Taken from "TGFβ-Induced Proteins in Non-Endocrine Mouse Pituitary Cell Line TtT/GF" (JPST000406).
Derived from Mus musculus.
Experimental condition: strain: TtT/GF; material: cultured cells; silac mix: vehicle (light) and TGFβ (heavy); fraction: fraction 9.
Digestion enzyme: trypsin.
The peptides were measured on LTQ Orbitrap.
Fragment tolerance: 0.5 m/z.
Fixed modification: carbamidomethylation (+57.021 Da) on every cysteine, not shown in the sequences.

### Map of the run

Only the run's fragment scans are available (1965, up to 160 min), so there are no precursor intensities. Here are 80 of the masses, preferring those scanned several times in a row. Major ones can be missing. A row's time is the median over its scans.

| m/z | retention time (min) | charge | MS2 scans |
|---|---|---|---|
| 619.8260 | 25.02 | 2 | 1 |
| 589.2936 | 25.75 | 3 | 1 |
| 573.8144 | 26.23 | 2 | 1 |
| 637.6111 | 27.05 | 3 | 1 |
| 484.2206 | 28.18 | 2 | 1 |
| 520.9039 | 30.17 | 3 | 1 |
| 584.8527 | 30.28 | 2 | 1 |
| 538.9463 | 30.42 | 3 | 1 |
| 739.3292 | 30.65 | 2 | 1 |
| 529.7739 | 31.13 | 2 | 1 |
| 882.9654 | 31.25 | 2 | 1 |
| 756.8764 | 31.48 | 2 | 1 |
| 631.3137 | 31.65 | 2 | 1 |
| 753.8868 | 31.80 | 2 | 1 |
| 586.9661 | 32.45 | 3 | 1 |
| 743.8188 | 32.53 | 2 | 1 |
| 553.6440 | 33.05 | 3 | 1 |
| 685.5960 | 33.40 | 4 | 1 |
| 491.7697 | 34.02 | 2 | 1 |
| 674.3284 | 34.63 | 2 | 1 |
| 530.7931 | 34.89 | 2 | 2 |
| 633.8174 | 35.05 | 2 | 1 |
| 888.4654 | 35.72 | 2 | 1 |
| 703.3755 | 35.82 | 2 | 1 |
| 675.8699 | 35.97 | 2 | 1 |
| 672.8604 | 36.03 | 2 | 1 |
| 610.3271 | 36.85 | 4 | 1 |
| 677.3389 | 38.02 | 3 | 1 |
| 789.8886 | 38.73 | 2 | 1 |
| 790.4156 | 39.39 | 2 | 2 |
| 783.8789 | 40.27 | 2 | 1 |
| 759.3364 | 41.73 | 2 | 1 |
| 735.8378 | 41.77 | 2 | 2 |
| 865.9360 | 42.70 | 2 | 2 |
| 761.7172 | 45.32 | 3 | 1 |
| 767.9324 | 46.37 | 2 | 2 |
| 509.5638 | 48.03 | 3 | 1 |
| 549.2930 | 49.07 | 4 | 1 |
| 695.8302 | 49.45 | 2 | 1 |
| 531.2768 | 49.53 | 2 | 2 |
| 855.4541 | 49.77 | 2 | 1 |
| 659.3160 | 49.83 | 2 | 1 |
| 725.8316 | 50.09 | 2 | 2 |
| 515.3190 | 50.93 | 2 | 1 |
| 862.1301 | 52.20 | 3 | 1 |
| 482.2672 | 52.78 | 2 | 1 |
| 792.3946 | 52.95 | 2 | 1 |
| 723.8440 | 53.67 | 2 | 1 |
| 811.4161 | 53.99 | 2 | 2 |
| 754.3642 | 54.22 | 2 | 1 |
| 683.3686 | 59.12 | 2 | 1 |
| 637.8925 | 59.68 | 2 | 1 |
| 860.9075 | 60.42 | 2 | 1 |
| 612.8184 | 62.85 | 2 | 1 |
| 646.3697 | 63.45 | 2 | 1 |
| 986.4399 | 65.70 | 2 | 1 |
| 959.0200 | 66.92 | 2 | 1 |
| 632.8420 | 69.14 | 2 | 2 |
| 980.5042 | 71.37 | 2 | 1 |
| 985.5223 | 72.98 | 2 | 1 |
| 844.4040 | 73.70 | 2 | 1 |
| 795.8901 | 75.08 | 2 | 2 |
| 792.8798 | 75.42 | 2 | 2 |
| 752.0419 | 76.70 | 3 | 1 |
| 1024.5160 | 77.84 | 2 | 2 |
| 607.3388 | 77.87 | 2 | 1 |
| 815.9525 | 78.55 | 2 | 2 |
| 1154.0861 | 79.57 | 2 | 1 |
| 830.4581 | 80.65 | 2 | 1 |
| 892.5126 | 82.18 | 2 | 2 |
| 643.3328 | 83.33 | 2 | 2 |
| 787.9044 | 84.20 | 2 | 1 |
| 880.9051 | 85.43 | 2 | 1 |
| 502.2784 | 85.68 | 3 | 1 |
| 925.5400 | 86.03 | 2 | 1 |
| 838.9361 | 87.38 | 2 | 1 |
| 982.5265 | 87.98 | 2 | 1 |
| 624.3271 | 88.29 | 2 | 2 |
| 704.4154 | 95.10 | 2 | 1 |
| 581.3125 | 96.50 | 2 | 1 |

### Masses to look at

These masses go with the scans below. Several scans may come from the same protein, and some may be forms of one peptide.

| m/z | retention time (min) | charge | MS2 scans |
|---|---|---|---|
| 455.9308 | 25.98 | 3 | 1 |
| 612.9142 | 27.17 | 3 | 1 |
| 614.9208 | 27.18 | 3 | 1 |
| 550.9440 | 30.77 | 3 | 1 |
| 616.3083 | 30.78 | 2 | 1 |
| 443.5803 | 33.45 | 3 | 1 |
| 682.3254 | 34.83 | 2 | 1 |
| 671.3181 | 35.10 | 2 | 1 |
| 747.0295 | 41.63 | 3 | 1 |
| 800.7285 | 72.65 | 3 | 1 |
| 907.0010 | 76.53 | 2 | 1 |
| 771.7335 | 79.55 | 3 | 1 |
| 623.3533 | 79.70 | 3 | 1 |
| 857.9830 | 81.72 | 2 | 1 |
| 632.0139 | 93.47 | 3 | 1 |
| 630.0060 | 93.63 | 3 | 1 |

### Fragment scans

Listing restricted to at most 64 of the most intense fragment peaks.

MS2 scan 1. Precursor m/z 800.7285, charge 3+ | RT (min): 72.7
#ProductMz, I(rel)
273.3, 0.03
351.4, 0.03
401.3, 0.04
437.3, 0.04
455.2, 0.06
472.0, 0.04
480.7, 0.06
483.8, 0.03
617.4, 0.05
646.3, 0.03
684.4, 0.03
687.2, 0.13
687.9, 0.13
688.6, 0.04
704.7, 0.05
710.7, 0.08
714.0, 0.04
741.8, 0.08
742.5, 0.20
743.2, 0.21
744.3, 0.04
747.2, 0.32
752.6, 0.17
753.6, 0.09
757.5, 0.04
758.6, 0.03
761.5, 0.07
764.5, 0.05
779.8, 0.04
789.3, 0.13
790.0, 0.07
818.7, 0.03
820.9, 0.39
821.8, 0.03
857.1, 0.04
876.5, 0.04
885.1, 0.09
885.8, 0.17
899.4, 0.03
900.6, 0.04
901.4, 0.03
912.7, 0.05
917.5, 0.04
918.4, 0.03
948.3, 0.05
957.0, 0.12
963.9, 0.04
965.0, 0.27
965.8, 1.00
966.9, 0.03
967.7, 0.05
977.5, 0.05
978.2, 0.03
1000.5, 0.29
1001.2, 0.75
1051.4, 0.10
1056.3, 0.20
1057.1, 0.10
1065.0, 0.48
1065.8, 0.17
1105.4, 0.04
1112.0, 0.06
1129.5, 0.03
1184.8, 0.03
Match: SGQQACEGVGSFLLYSVHEGIR[Label:13C(6)]
Confidence in the match: 0.99
Assignments: y19^2 1065.0 | y15^2 820.9 | y18^2 1000.5 | y17^2 965.0 | b7-H2O 743.2 | y13^2 742.5 | y16^2 885.1 | b5-NH3 455.2 | y5 617.4 | y12^2 714.0 | b4 401.3 | b9 917.5 | b9+i 918.4 | b9-H2O 899.4 | y3 351.4

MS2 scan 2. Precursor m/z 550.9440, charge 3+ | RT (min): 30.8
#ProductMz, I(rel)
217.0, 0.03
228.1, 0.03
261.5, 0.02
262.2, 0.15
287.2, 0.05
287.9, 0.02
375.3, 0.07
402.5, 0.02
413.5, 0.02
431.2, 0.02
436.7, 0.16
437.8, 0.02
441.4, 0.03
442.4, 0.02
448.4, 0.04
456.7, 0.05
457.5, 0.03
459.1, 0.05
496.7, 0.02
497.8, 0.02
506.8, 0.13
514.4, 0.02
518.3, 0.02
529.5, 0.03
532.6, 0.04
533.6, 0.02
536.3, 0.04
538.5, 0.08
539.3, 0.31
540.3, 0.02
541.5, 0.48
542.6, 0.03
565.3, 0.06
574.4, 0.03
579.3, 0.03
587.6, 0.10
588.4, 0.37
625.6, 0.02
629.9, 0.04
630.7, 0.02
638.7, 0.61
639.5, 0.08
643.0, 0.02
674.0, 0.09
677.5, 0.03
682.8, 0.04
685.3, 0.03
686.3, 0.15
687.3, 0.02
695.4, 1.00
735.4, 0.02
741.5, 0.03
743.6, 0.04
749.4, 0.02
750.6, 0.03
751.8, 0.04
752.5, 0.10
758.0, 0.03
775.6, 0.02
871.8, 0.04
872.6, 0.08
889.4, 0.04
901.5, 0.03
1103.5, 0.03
Match: FNLTYVSHDGDDK[Label:13C(6)]K[Label:13C(6)]
Confidence in the match: 0.99
Assignments: y12^2 695.4 | y11^2 638.7 | y10^2 588.4 | b9^2 539.3 | y12-H2O^2 686.3 | b2 262.2 | y9^2 506.8 | y13^2 752.5 | b12-H2O^2 674.0 | b3 375.3 | y2 287.2 | b12^2 682.8 | y5 574.4

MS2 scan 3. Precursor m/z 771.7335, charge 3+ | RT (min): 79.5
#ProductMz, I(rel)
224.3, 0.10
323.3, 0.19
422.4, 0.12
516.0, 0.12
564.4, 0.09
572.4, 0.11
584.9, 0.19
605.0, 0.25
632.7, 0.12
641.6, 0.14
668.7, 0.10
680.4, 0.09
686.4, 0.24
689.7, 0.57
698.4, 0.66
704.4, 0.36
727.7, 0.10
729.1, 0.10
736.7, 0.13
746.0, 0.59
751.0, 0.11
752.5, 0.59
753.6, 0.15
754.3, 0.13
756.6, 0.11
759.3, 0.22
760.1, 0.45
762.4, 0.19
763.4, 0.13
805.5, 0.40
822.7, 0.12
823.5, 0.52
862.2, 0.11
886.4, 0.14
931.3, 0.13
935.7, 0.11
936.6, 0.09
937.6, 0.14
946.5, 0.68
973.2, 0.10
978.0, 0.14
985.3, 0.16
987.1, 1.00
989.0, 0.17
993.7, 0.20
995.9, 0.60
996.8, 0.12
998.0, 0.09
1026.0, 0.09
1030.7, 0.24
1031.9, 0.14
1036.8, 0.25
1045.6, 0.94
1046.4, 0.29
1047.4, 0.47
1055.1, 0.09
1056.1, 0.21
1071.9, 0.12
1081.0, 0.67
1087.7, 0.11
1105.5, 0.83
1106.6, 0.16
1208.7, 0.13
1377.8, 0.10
Match: TTPYQIACGISQGLADNTVVAK[Label:13C(6)]
Confidence in the match: 0.99
Assignments: b19-H2O^2 987.1 | b20^2 1045.6 | b10 1105.5 | b18^2 946.5 | b21^2 1081.0 | b19^2 995.9 | b14^2 746.0 | y7 752.5 | b13^2 or y14^2 689.7 | y8 823.5 | y16^2 805.5 | b6 704.4 | b20-H2O^2 1036.8 | y12^2 605.0 | b6-H2O 686.4 | y20^2 1056.1 | y10 993.7 | y3 323.3 | y7+i 753.6 | b18-H2O^2 937.6 | y12 1208.7 | y4 422.4 | y17^2 862.2 | b10-H2O 1087.7 | b13 1377.8 | y2 224.3 | b13-H2O^2 680.4 | y9 936.6

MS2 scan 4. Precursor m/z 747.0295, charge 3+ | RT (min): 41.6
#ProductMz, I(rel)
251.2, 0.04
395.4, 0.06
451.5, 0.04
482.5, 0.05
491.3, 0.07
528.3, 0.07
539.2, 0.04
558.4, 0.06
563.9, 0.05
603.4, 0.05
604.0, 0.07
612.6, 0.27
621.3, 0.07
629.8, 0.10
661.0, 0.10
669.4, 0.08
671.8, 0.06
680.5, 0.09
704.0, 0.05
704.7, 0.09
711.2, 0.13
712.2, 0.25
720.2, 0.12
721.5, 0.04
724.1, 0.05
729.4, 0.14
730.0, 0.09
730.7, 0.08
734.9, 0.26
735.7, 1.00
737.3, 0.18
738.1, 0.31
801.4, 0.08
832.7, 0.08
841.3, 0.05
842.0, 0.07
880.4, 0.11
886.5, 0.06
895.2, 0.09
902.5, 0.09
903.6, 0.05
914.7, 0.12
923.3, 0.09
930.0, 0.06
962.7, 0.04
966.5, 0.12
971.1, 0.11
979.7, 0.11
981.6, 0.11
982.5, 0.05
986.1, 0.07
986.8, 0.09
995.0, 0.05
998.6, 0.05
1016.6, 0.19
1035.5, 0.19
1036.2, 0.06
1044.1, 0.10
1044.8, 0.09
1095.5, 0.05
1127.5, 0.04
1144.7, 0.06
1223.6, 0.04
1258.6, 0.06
Match: LHISPSNMTNQNTNEYLEK[Label:13C(6)]
Confidence in the match: 0.99
Assignments: b11^2 612.6 | b18-NH3^2 or b18-H2O^2 1035.5 | y8 1016.6 | b13-H2O^2 711.2 | b13^2 720.2 | b17^2 979.7 | b8 880.4 | b9 981.6 | y10^2 629.8 | b18^2 1044.1 | b16^2 923.3 | y7 902.5 | y15^2 895.2 | y11^2 680.5 | y6 801.4 | b12^2 or y5-H2O 669.4 | b9^2 491.3 | y10 1258.6 | y4 558.4 | y3 395.4 | y9 1144.7 | y7+i 903.6 | b11-H2O^2 603.4 | y9-H2O^2 563.9 | y17^2 995.0 | b10 1095.5 | b9+i 982.5 | y8-H2O 998.6 | b4 451.5 | y9-NH3 1127.5 | b2 251.2 | b11 1223.6

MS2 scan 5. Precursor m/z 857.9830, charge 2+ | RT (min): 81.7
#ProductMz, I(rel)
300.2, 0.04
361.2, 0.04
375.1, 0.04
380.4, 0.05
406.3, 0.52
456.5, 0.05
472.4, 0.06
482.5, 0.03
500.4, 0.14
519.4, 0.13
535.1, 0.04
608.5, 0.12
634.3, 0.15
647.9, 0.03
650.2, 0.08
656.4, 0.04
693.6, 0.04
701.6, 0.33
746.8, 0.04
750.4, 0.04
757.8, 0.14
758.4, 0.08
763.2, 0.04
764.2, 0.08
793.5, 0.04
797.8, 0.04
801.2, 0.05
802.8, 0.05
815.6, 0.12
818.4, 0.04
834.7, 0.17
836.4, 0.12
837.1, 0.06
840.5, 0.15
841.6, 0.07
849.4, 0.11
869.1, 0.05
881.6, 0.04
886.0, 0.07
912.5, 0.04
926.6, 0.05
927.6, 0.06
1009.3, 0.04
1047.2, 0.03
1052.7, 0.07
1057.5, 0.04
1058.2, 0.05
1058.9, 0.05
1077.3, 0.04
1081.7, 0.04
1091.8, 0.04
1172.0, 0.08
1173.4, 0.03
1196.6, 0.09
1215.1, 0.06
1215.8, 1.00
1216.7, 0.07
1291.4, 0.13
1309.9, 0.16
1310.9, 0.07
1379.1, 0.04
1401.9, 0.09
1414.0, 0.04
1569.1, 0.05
Match: TVLWPNGLSLDIPAGR[Label:13C(6)]
Confidence in the match: 0.90
Assignments: y12 1215.8 | y4 406.3 | y13^2 701.6 | y8 834.7 | b12 1309.9 | y6 634.3 | b4 500.4 | y14^2 757.8 | y5 519.4 | y12^2 608.5 | parent-H2O^2 849.4 | b11 1196.6 | y13 1401.9 | y12+i 1216.7 | b12+i 1310.9 | a4 472.4 | b7-H2O 750.4 | b10 1081.7 | b8 881.6 | b6-H2O 693.6 | b4-H2O 482.5

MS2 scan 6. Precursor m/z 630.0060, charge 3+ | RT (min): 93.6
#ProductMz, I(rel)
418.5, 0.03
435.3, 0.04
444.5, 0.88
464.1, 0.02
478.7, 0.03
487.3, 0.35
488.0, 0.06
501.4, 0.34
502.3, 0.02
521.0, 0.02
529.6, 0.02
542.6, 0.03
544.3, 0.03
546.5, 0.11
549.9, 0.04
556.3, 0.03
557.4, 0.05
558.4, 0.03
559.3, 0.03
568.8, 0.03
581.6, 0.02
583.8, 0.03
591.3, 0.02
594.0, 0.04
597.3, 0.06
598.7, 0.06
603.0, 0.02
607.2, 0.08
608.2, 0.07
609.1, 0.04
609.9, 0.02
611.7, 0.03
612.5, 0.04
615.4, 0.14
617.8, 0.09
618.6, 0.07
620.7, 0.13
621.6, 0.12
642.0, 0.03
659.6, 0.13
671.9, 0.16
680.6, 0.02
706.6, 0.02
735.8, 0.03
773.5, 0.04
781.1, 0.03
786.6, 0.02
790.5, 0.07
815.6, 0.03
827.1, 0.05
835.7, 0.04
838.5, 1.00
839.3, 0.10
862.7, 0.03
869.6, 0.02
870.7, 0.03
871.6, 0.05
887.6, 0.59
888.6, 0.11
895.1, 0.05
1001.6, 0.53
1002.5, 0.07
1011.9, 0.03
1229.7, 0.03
Match: VLDFEHFLPMLQTVAK
Confidence in the match: 0.99
Assignments: y14^2 838.5 | y8^2 444.5 | y8 887.6 | b8 1001.6 | b11^2 671.9 | b10^2 615.4 | y6 659.6 | y5 546.5 | b8+i 1002.5 | y7 790.5 | y15^2 895.1 | b9^2 549.9 | b10 1229.7 | y13^2 781.1 | b13^2 786.6

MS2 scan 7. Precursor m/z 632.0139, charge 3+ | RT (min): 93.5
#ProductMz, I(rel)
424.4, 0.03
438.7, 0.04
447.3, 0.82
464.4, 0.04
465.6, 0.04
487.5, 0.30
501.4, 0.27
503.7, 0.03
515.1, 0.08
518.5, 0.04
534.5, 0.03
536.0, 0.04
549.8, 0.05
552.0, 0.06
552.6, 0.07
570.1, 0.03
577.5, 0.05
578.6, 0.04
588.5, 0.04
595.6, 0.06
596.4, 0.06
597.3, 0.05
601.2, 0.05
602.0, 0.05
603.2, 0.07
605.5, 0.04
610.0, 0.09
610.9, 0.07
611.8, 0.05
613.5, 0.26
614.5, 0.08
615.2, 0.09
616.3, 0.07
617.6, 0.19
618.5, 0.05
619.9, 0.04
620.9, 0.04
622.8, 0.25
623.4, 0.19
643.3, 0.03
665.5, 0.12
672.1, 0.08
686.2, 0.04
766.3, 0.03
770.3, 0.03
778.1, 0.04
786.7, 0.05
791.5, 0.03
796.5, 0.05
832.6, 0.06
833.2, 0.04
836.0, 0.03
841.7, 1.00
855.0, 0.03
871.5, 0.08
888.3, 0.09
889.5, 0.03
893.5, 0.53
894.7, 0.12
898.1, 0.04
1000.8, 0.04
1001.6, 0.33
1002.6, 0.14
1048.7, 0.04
Compared with scan 6, the neutral mass is about 6.02 Da heavier. Recurring here: scan 6's b8, b10^2 and b11^2. Moved by the same mass, divided by the ion's charge: that scan's y6 to 665.5, y7 to 796.5, y8 to 893.5, y8^2 to 447.3, y14^2 to 841.7.
Match: VLDFEHFLPMLQTVAK[Label:13C(6)]
Confidence in the match: 0.99
Assignments: y14^2 841.7 | y8^2 447.3 | y8 893.5 | b8 1001.6 | b8^2 501.4 | b8+i 1002.6 | y6 665.5 | y8+i 894.7 | b10^2 615.2 | b7 888.3 | b11^2 672.1 | y7 796.5 | y15^2 898.1 | b7+i 889.5 | y4 424.4

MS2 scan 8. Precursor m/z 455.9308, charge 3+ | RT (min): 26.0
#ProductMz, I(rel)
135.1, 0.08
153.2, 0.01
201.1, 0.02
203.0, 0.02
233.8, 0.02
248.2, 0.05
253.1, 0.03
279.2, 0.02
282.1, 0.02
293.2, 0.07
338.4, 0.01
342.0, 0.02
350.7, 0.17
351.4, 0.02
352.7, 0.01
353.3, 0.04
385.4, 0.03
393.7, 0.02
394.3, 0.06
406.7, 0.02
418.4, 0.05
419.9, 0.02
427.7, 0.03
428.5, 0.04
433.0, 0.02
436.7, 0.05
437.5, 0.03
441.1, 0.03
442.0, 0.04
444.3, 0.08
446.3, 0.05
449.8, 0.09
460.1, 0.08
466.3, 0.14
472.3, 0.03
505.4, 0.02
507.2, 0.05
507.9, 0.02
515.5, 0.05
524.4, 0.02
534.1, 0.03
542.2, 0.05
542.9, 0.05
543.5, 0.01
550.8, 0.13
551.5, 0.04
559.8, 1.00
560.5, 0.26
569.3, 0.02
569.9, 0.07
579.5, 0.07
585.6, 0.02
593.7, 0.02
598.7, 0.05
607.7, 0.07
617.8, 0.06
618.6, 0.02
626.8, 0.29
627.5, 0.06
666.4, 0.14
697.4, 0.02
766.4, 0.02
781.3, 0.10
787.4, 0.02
Match: LK[Label:13C(6)]AEHDSILAEK[Label:13C(6)]
Confidence in the match: 0.99
Assignments: y10^2 559.8 | y11^2 626.8 | b6^2 350.7 | y6 666.4 | y4 466.3 | y10-H2O^2 550.8 | y7 781.3 | y5 579.5 | b7^2 394.3 | b10^2 542.9 | b2 248.2 | y3 353.3 | y9^2 524.4

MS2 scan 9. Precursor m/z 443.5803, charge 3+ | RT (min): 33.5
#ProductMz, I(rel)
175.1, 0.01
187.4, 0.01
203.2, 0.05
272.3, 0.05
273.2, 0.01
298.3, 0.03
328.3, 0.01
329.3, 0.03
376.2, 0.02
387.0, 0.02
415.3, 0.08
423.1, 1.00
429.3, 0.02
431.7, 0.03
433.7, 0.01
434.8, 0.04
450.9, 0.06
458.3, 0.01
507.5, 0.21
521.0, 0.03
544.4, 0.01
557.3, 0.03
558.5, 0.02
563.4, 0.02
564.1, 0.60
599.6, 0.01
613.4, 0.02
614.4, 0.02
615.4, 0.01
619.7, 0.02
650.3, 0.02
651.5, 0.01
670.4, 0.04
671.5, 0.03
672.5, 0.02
Match: TTLLAGDIEHPR[Label:13C(6)]
Confidence in the match: 0.99
Assignments: y10^2 564.1 | y9^2 507.5 | y8^2 450.9 | b2 203.2 | y5^2 329.3 | b6 557.3 | y11^2 614.4

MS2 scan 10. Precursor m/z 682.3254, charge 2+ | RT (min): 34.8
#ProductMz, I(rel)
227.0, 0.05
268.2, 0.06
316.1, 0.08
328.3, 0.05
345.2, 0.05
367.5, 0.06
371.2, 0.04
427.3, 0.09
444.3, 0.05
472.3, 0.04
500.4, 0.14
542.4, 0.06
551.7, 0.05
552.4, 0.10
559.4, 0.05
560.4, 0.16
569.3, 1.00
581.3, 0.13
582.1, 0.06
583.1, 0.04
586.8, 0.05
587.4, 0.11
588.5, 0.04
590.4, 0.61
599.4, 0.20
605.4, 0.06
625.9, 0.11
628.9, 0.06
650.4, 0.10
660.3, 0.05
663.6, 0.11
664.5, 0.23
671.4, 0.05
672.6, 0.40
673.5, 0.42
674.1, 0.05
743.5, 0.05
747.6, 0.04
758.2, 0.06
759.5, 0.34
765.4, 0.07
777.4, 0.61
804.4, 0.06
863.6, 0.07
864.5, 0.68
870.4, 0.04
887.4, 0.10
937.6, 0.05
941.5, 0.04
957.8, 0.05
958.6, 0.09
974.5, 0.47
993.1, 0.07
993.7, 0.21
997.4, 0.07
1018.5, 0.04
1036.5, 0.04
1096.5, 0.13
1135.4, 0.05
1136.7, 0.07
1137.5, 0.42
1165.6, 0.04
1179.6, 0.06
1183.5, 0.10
Match: ILYSQCGDVM[Oxidation]R[Label:13C(6)]
Confidence in the match: 0.99
Assignments: y9^2 569.3 | y8 974.5 | parent-H2O^2 673.5 | y9 1137.5 | y6 759.5 | y5 599.4 | y9-H2O^2 560.4 | y5-H2O 581.3 | y10^2 625.9 | b5-H2O 587.4 | y7 887.4 | b10 1183.5 | y3 427.3 | b6 765.4 | b5 605.4 | y4 542.4 | b7-H2O 804.4 | y2 328.3 | y7^2 444.3 | b5-H2O+i 588.5 | b9 1036.5 | b9-H2O 1018.5 | b10-H2O 1165.6 | y7-NH3 870.4

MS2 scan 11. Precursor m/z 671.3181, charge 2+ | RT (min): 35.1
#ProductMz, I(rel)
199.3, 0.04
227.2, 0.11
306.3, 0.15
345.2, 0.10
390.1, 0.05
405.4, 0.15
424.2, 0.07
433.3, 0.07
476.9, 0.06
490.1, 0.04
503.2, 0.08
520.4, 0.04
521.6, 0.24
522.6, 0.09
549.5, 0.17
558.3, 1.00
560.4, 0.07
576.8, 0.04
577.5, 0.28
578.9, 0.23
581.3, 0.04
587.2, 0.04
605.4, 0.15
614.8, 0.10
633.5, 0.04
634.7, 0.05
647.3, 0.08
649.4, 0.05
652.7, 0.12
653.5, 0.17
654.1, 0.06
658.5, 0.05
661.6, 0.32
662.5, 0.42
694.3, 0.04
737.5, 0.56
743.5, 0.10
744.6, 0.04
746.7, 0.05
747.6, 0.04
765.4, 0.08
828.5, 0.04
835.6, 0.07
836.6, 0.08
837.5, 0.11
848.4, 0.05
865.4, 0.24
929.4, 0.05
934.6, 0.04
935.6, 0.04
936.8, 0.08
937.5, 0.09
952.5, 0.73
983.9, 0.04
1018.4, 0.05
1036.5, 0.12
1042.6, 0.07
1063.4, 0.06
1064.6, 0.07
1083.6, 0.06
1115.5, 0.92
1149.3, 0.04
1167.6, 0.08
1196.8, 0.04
Compared with scan 10, the neutral mass is about 22.01 Da lighter. The peaks in common include scan 10's b5, b6 and b9. Shifted by that mass: scan 10's y2 to 306.3, y3 to 405.4, y4 to 520.4, y6 to 737.5, y7 to 865.4.
Match: ILYSQCGDVMR
Confidence in the match: 0.99
Assignments: y9^2 558.3 | y9 1115.5 | y8 952.5 | y6 737.5 | parent-H2O^2 662.5 | y5 or a5 577.5 | y7 865.4 | y9-H2O^2 549.5 | b5 605.4 | y2 306.3 | y3 405.4 | b9 1036.5 | b2 227.2 | y10^2 614.8 | b8 937.5 | b6 765.4 | b10 1167.6 | y4-NH3 503.2 | y5-NH3 560.4 | y7^2 433.3 | y8^2 476.9 | y7-NH3 848.4 | y8-H2O 934.6 | y4 520.4 | a2 199.3

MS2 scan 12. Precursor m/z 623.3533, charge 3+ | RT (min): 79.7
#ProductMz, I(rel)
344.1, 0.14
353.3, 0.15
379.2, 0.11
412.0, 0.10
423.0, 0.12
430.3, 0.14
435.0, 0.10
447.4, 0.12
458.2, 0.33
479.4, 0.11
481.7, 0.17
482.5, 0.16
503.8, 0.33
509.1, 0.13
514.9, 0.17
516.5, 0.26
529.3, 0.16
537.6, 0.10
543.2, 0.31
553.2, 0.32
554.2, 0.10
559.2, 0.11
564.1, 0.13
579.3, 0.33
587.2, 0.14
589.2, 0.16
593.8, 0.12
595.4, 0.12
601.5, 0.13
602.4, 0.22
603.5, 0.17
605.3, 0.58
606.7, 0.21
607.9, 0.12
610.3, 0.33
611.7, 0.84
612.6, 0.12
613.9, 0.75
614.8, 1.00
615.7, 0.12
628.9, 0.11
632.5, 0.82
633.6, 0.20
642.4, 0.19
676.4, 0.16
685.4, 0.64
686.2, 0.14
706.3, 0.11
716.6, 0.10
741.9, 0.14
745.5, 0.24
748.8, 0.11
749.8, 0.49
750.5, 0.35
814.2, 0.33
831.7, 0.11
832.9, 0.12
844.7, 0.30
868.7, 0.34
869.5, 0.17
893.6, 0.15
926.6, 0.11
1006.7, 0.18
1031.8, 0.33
Match: QIQELVEAIVLPMNHK[Label:13C(6)]
Confidence in the match: 0.99
Assignments: y5 632.5 | y12^2 685.4 | y13^2 749.8 | y14^2 814.2 | y10^2 579.3 | y14^3 543.2 | y7 844.7 | y6 745.5 | y5+i 633.6 | y9^2 514.9 | b3-NH3 353.3 | y7^2 423.0 | b5-NH3 595.4 | y8^2 479.4 | y11^2 628.9

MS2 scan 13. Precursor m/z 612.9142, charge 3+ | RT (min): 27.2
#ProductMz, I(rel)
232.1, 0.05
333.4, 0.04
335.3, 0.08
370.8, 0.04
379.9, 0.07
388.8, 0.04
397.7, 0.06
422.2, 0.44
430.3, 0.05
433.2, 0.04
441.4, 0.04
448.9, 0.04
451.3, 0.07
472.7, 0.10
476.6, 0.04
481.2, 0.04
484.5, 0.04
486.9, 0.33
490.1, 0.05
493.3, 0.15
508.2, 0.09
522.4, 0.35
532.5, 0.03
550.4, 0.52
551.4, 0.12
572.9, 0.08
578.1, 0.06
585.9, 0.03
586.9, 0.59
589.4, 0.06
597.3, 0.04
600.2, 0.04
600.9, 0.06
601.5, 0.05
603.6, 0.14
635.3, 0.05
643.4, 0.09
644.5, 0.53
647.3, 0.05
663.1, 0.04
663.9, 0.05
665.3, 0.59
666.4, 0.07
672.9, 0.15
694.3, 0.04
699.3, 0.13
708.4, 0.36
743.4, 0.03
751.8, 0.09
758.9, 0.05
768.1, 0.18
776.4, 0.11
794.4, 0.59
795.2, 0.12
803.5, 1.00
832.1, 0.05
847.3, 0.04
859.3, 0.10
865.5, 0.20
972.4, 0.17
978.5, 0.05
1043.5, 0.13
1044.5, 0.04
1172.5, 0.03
Match: ACACAHGMLAEDGASCR
Confidence in the match: 0.99
Assignments: y15^2 803.5 | b11^2 586.9 | y6 665.3 | y7 794.4 | b12^2 644.5 | y5 550.4 | y3 422.2 | b14^2 708.4 | b10^2 522.4 | b9^2 486.9 | y8 865.5 | y14^2 768.1 | b9 972.4 | b13^2 672.9 | y4 493.3 | b10 1043.5 | b14-H2O^2 699.3 | y7+i 795.2 | y5+i 551.4 | y7-H2O 776.4 | b8 859.3 | b15^2 751.8 | y12-H2O^2 643.4 | y2 335.3 | y6+i 666.4 | y7^2 397.7 | y6-H2O 647.3 | y9 978.5 | b8^2 430.3 | b12-H2O^2 635.3 | b16^2 832.1 | b2 232.1 | y8^2 433.2 | b10+i 1044.5 | y6^2 333.4 | b11 1172.5

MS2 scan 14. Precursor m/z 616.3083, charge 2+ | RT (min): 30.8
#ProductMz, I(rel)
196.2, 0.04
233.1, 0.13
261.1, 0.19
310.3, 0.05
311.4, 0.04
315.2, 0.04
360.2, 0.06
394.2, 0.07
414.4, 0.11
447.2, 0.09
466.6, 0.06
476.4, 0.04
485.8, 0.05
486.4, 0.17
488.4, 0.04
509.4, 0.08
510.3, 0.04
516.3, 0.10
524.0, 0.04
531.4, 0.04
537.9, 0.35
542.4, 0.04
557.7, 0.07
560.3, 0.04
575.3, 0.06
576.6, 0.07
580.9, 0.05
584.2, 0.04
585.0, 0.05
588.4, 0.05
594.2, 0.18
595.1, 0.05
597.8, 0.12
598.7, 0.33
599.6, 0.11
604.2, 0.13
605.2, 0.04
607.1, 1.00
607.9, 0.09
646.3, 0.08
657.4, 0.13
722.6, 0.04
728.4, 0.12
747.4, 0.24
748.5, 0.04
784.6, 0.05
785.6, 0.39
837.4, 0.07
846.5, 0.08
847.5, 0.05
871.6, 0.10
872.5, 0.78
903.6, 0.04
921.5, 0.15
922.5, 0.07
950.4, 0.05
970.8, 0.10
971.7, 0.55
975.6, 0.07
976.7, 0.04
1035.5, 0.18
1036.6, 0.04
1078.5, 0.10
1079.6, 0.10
Match: LFVSGACDASAK[Label:13C(6)]
Confidence in the match: 0.99
Assignments: parent-H2O^2 607.1 | y9 872.5 | y10 971.7 | y8 785.6 | b2 261.1 | b5-H2O or y10^2 486.4 | b9 921.5 | a2 233.1 | y6 657.4 | y7 728.4 | b4 447.2 | b9+i 922.5 | b3 360.2 | b6 575.3 | b9-H2O 903.6 | a5 476.4

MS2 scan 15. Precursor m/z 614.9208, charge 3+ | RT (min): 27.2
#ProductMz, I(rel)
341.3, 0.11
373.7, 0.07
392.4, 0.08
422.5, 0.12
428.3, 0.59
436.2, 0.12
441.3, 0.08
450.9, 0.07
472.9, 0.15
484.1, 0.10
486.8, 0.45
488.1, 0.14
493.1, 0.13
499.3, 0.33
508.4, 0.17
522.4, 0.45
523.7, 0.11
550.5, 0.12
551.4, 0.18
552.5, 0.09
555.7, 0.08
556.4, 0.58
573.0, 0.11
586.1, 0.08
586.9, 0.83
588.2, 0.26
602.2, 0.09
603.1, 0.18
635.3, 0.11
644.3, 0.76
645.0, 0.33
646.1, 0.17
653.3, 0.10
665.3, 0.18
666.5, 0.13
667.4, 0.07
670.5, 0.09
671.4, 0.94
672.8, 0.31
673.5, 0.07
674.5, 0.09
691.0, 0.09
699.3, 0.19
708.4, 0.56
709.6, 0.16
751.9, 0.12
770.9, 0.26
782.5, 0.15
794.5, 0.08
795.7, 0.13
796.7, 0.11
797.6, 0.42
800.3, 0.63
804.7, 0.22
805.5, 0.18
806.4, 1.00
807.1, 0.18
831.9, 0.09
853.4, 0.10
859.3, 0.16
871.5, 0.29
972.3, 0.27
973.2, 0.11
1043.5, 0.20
Compared with scan 13, the neutral mass is about 6.02 Da heavier. Shared peaks include scan 13's b9^2, b10, b10^2, b12^2, b13^2, b14^2, b15^2 and b16^2. Shifted by that mass: that scan's y2 to 341.3, y3 to 428.3, y4 to 499.3, y5 to 556.4, y6 to 671.4.
Match: ACACAHGMLAEDGASCR[Label:13C(6)]
Confidence in the match: 0.99
Assignments: y15^2 806.4 | y6 671.4 | b11^2 or y11^2 586.9 | b12^2 644.3 | y7 800.3 | y3 428.3 | y5 556.4 | b14^2 708.4 | b10^2 522.4 | b9^2 486.8 | y4 499.3 | b13^2 672.8 | y8 871.5 | y14^2 770.9 | b10 1043.5 | b8 859.3 | y9^2 493.1 | b15^2 751.9 | y8^2 436.2 | y2 341.3 | b12-H2O^2 635.3 | b6-H2O or y6-H2O 653.3 | y13^2 691.0 | b16^2 831.9

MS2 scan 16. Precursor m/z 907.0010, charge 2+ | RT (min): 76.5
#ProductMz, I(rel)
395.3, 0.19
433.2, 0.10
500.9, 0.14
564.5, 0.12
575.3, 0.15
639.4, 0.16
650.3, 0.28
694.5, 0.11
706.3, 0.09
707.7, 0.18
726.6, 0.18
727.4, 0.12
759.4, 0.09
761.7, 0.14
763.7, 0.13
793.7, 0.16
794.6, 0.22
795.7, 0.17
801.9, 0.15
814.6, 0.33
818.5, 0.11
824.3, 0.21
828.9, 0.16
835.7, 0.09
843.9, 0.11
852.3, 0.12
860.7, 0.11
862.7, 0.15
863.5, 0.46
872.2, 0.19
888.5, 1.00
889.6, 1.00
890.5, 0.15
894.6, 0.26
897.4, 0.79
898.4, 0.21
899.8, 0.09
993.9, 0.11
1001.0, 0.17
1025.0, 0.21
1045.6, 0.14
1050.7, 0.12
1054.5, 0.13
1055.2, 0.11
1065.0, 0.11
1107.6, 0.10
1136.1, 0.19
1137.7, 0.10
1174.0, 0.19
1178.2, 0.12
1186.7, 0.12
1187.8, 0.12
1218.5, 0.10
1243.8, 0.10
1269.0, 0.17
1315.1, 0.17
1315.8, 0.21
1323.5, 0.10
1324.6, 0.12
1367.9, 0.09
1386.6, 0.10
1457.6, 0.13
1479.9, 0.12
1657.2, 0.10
Match: NAQLAQYNFILVVGEK[Label:13C(6)]
Confidence in the match: 0.60
Close rivals: other [0.40]
Assignments: y14^2 814.6 | y6 650.3 | y11 1315.8 | y7 763.7 | y10 1187.8 | b9 1050.7

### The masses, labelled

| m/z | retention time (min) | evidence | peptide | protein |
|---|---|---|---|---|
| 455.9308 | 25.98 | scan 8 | LK[Label:13C(6)]AEHDSILAEK[Label:13C(6)] | Tars1 |
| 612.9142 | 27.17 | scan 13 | ACACAHGMLAEDGASCR | Lrp1 |
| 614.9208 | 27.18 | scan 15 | ACACAHGMLAEDGASCR[Label:13C(6)] | Lrp1 |
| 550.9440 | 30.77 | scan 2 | FNLTYVSHDGDDK[Label:13C(6)]K[Label:13C(6)] | Tars1 |
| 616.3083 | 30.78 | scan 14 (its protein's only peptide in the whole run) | LFVSGACDASAK[Label:13C(6)] | Gnb1 (rests on one peptide) |
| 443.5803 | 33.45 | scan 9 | TTLLAGDIEHPR[Label:13C(6)] | Lrp1 |
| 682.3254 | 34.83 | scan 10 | ILYSQCGDVM[Oxidation]R[Label:13C(6)] | Myl6 |
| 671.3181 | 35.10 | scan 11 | ILYSQCGDVMR | Myl6 |
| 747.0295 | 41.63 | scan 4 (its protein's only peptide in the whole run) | LHISPSNMTNQNTNEYLEK[Label:13C(6)] | Hdac1 (rests on one peptide) |
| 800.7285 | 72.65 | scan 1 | SGQQACEGVGSFLLYSVHEGIR[Label:13C(6)] | Lrp1 |
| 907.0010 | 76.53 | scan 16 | NAQLAQYNFILVVGEK[Label:13C(6)] (uncertain) | Tars1 (or a close relative), if the peptide is right |
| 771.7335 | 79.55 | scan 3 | TTPYQIACGISQGLADNTVVAK[Label:13C(6)] | Tars1 |
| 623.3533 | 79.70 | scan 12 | QIQELVEAIVLPMNHK[Label:13C(6)] | Psmc3 |
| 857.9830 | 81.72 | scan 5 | TVLWPNGLSLDIPAGR[Label:13C(6)] | Lrp1 |
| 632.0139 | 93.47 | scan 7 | VLDFEHFLPMLQTVAK[Label:13C(6)] | Myl6 |
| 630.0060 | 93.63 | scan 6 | VLDFEHFLPMLQTVAK | Myl6 |

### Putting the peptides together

- Scans 1, 5, 9, 13 and 15: 4 peptides of Prolow-density lipoprotein receptor-related protein 1 (Lrp1, Q91ZX7). These scans cover residues 698-713, 1380-1391, 1882-1903 and 2180-2196 of its 4545 residues.
- Scans 2, 3 and 8: 3 peptides of Threonine--tRNA ligase 1, cytoplasmic (Tars1, Q9D0R2). These scans cover residues 63-74, 99-120 and 570-583 of its 722 residues. Scan 16 may belong here too.
- Scans 6, 7, 10 and 11: 2 peptides of Myosin light polypeptide 6 (Myl6, Q60605). These scans cover residues 27-37 and 64-79 of its 151 residues.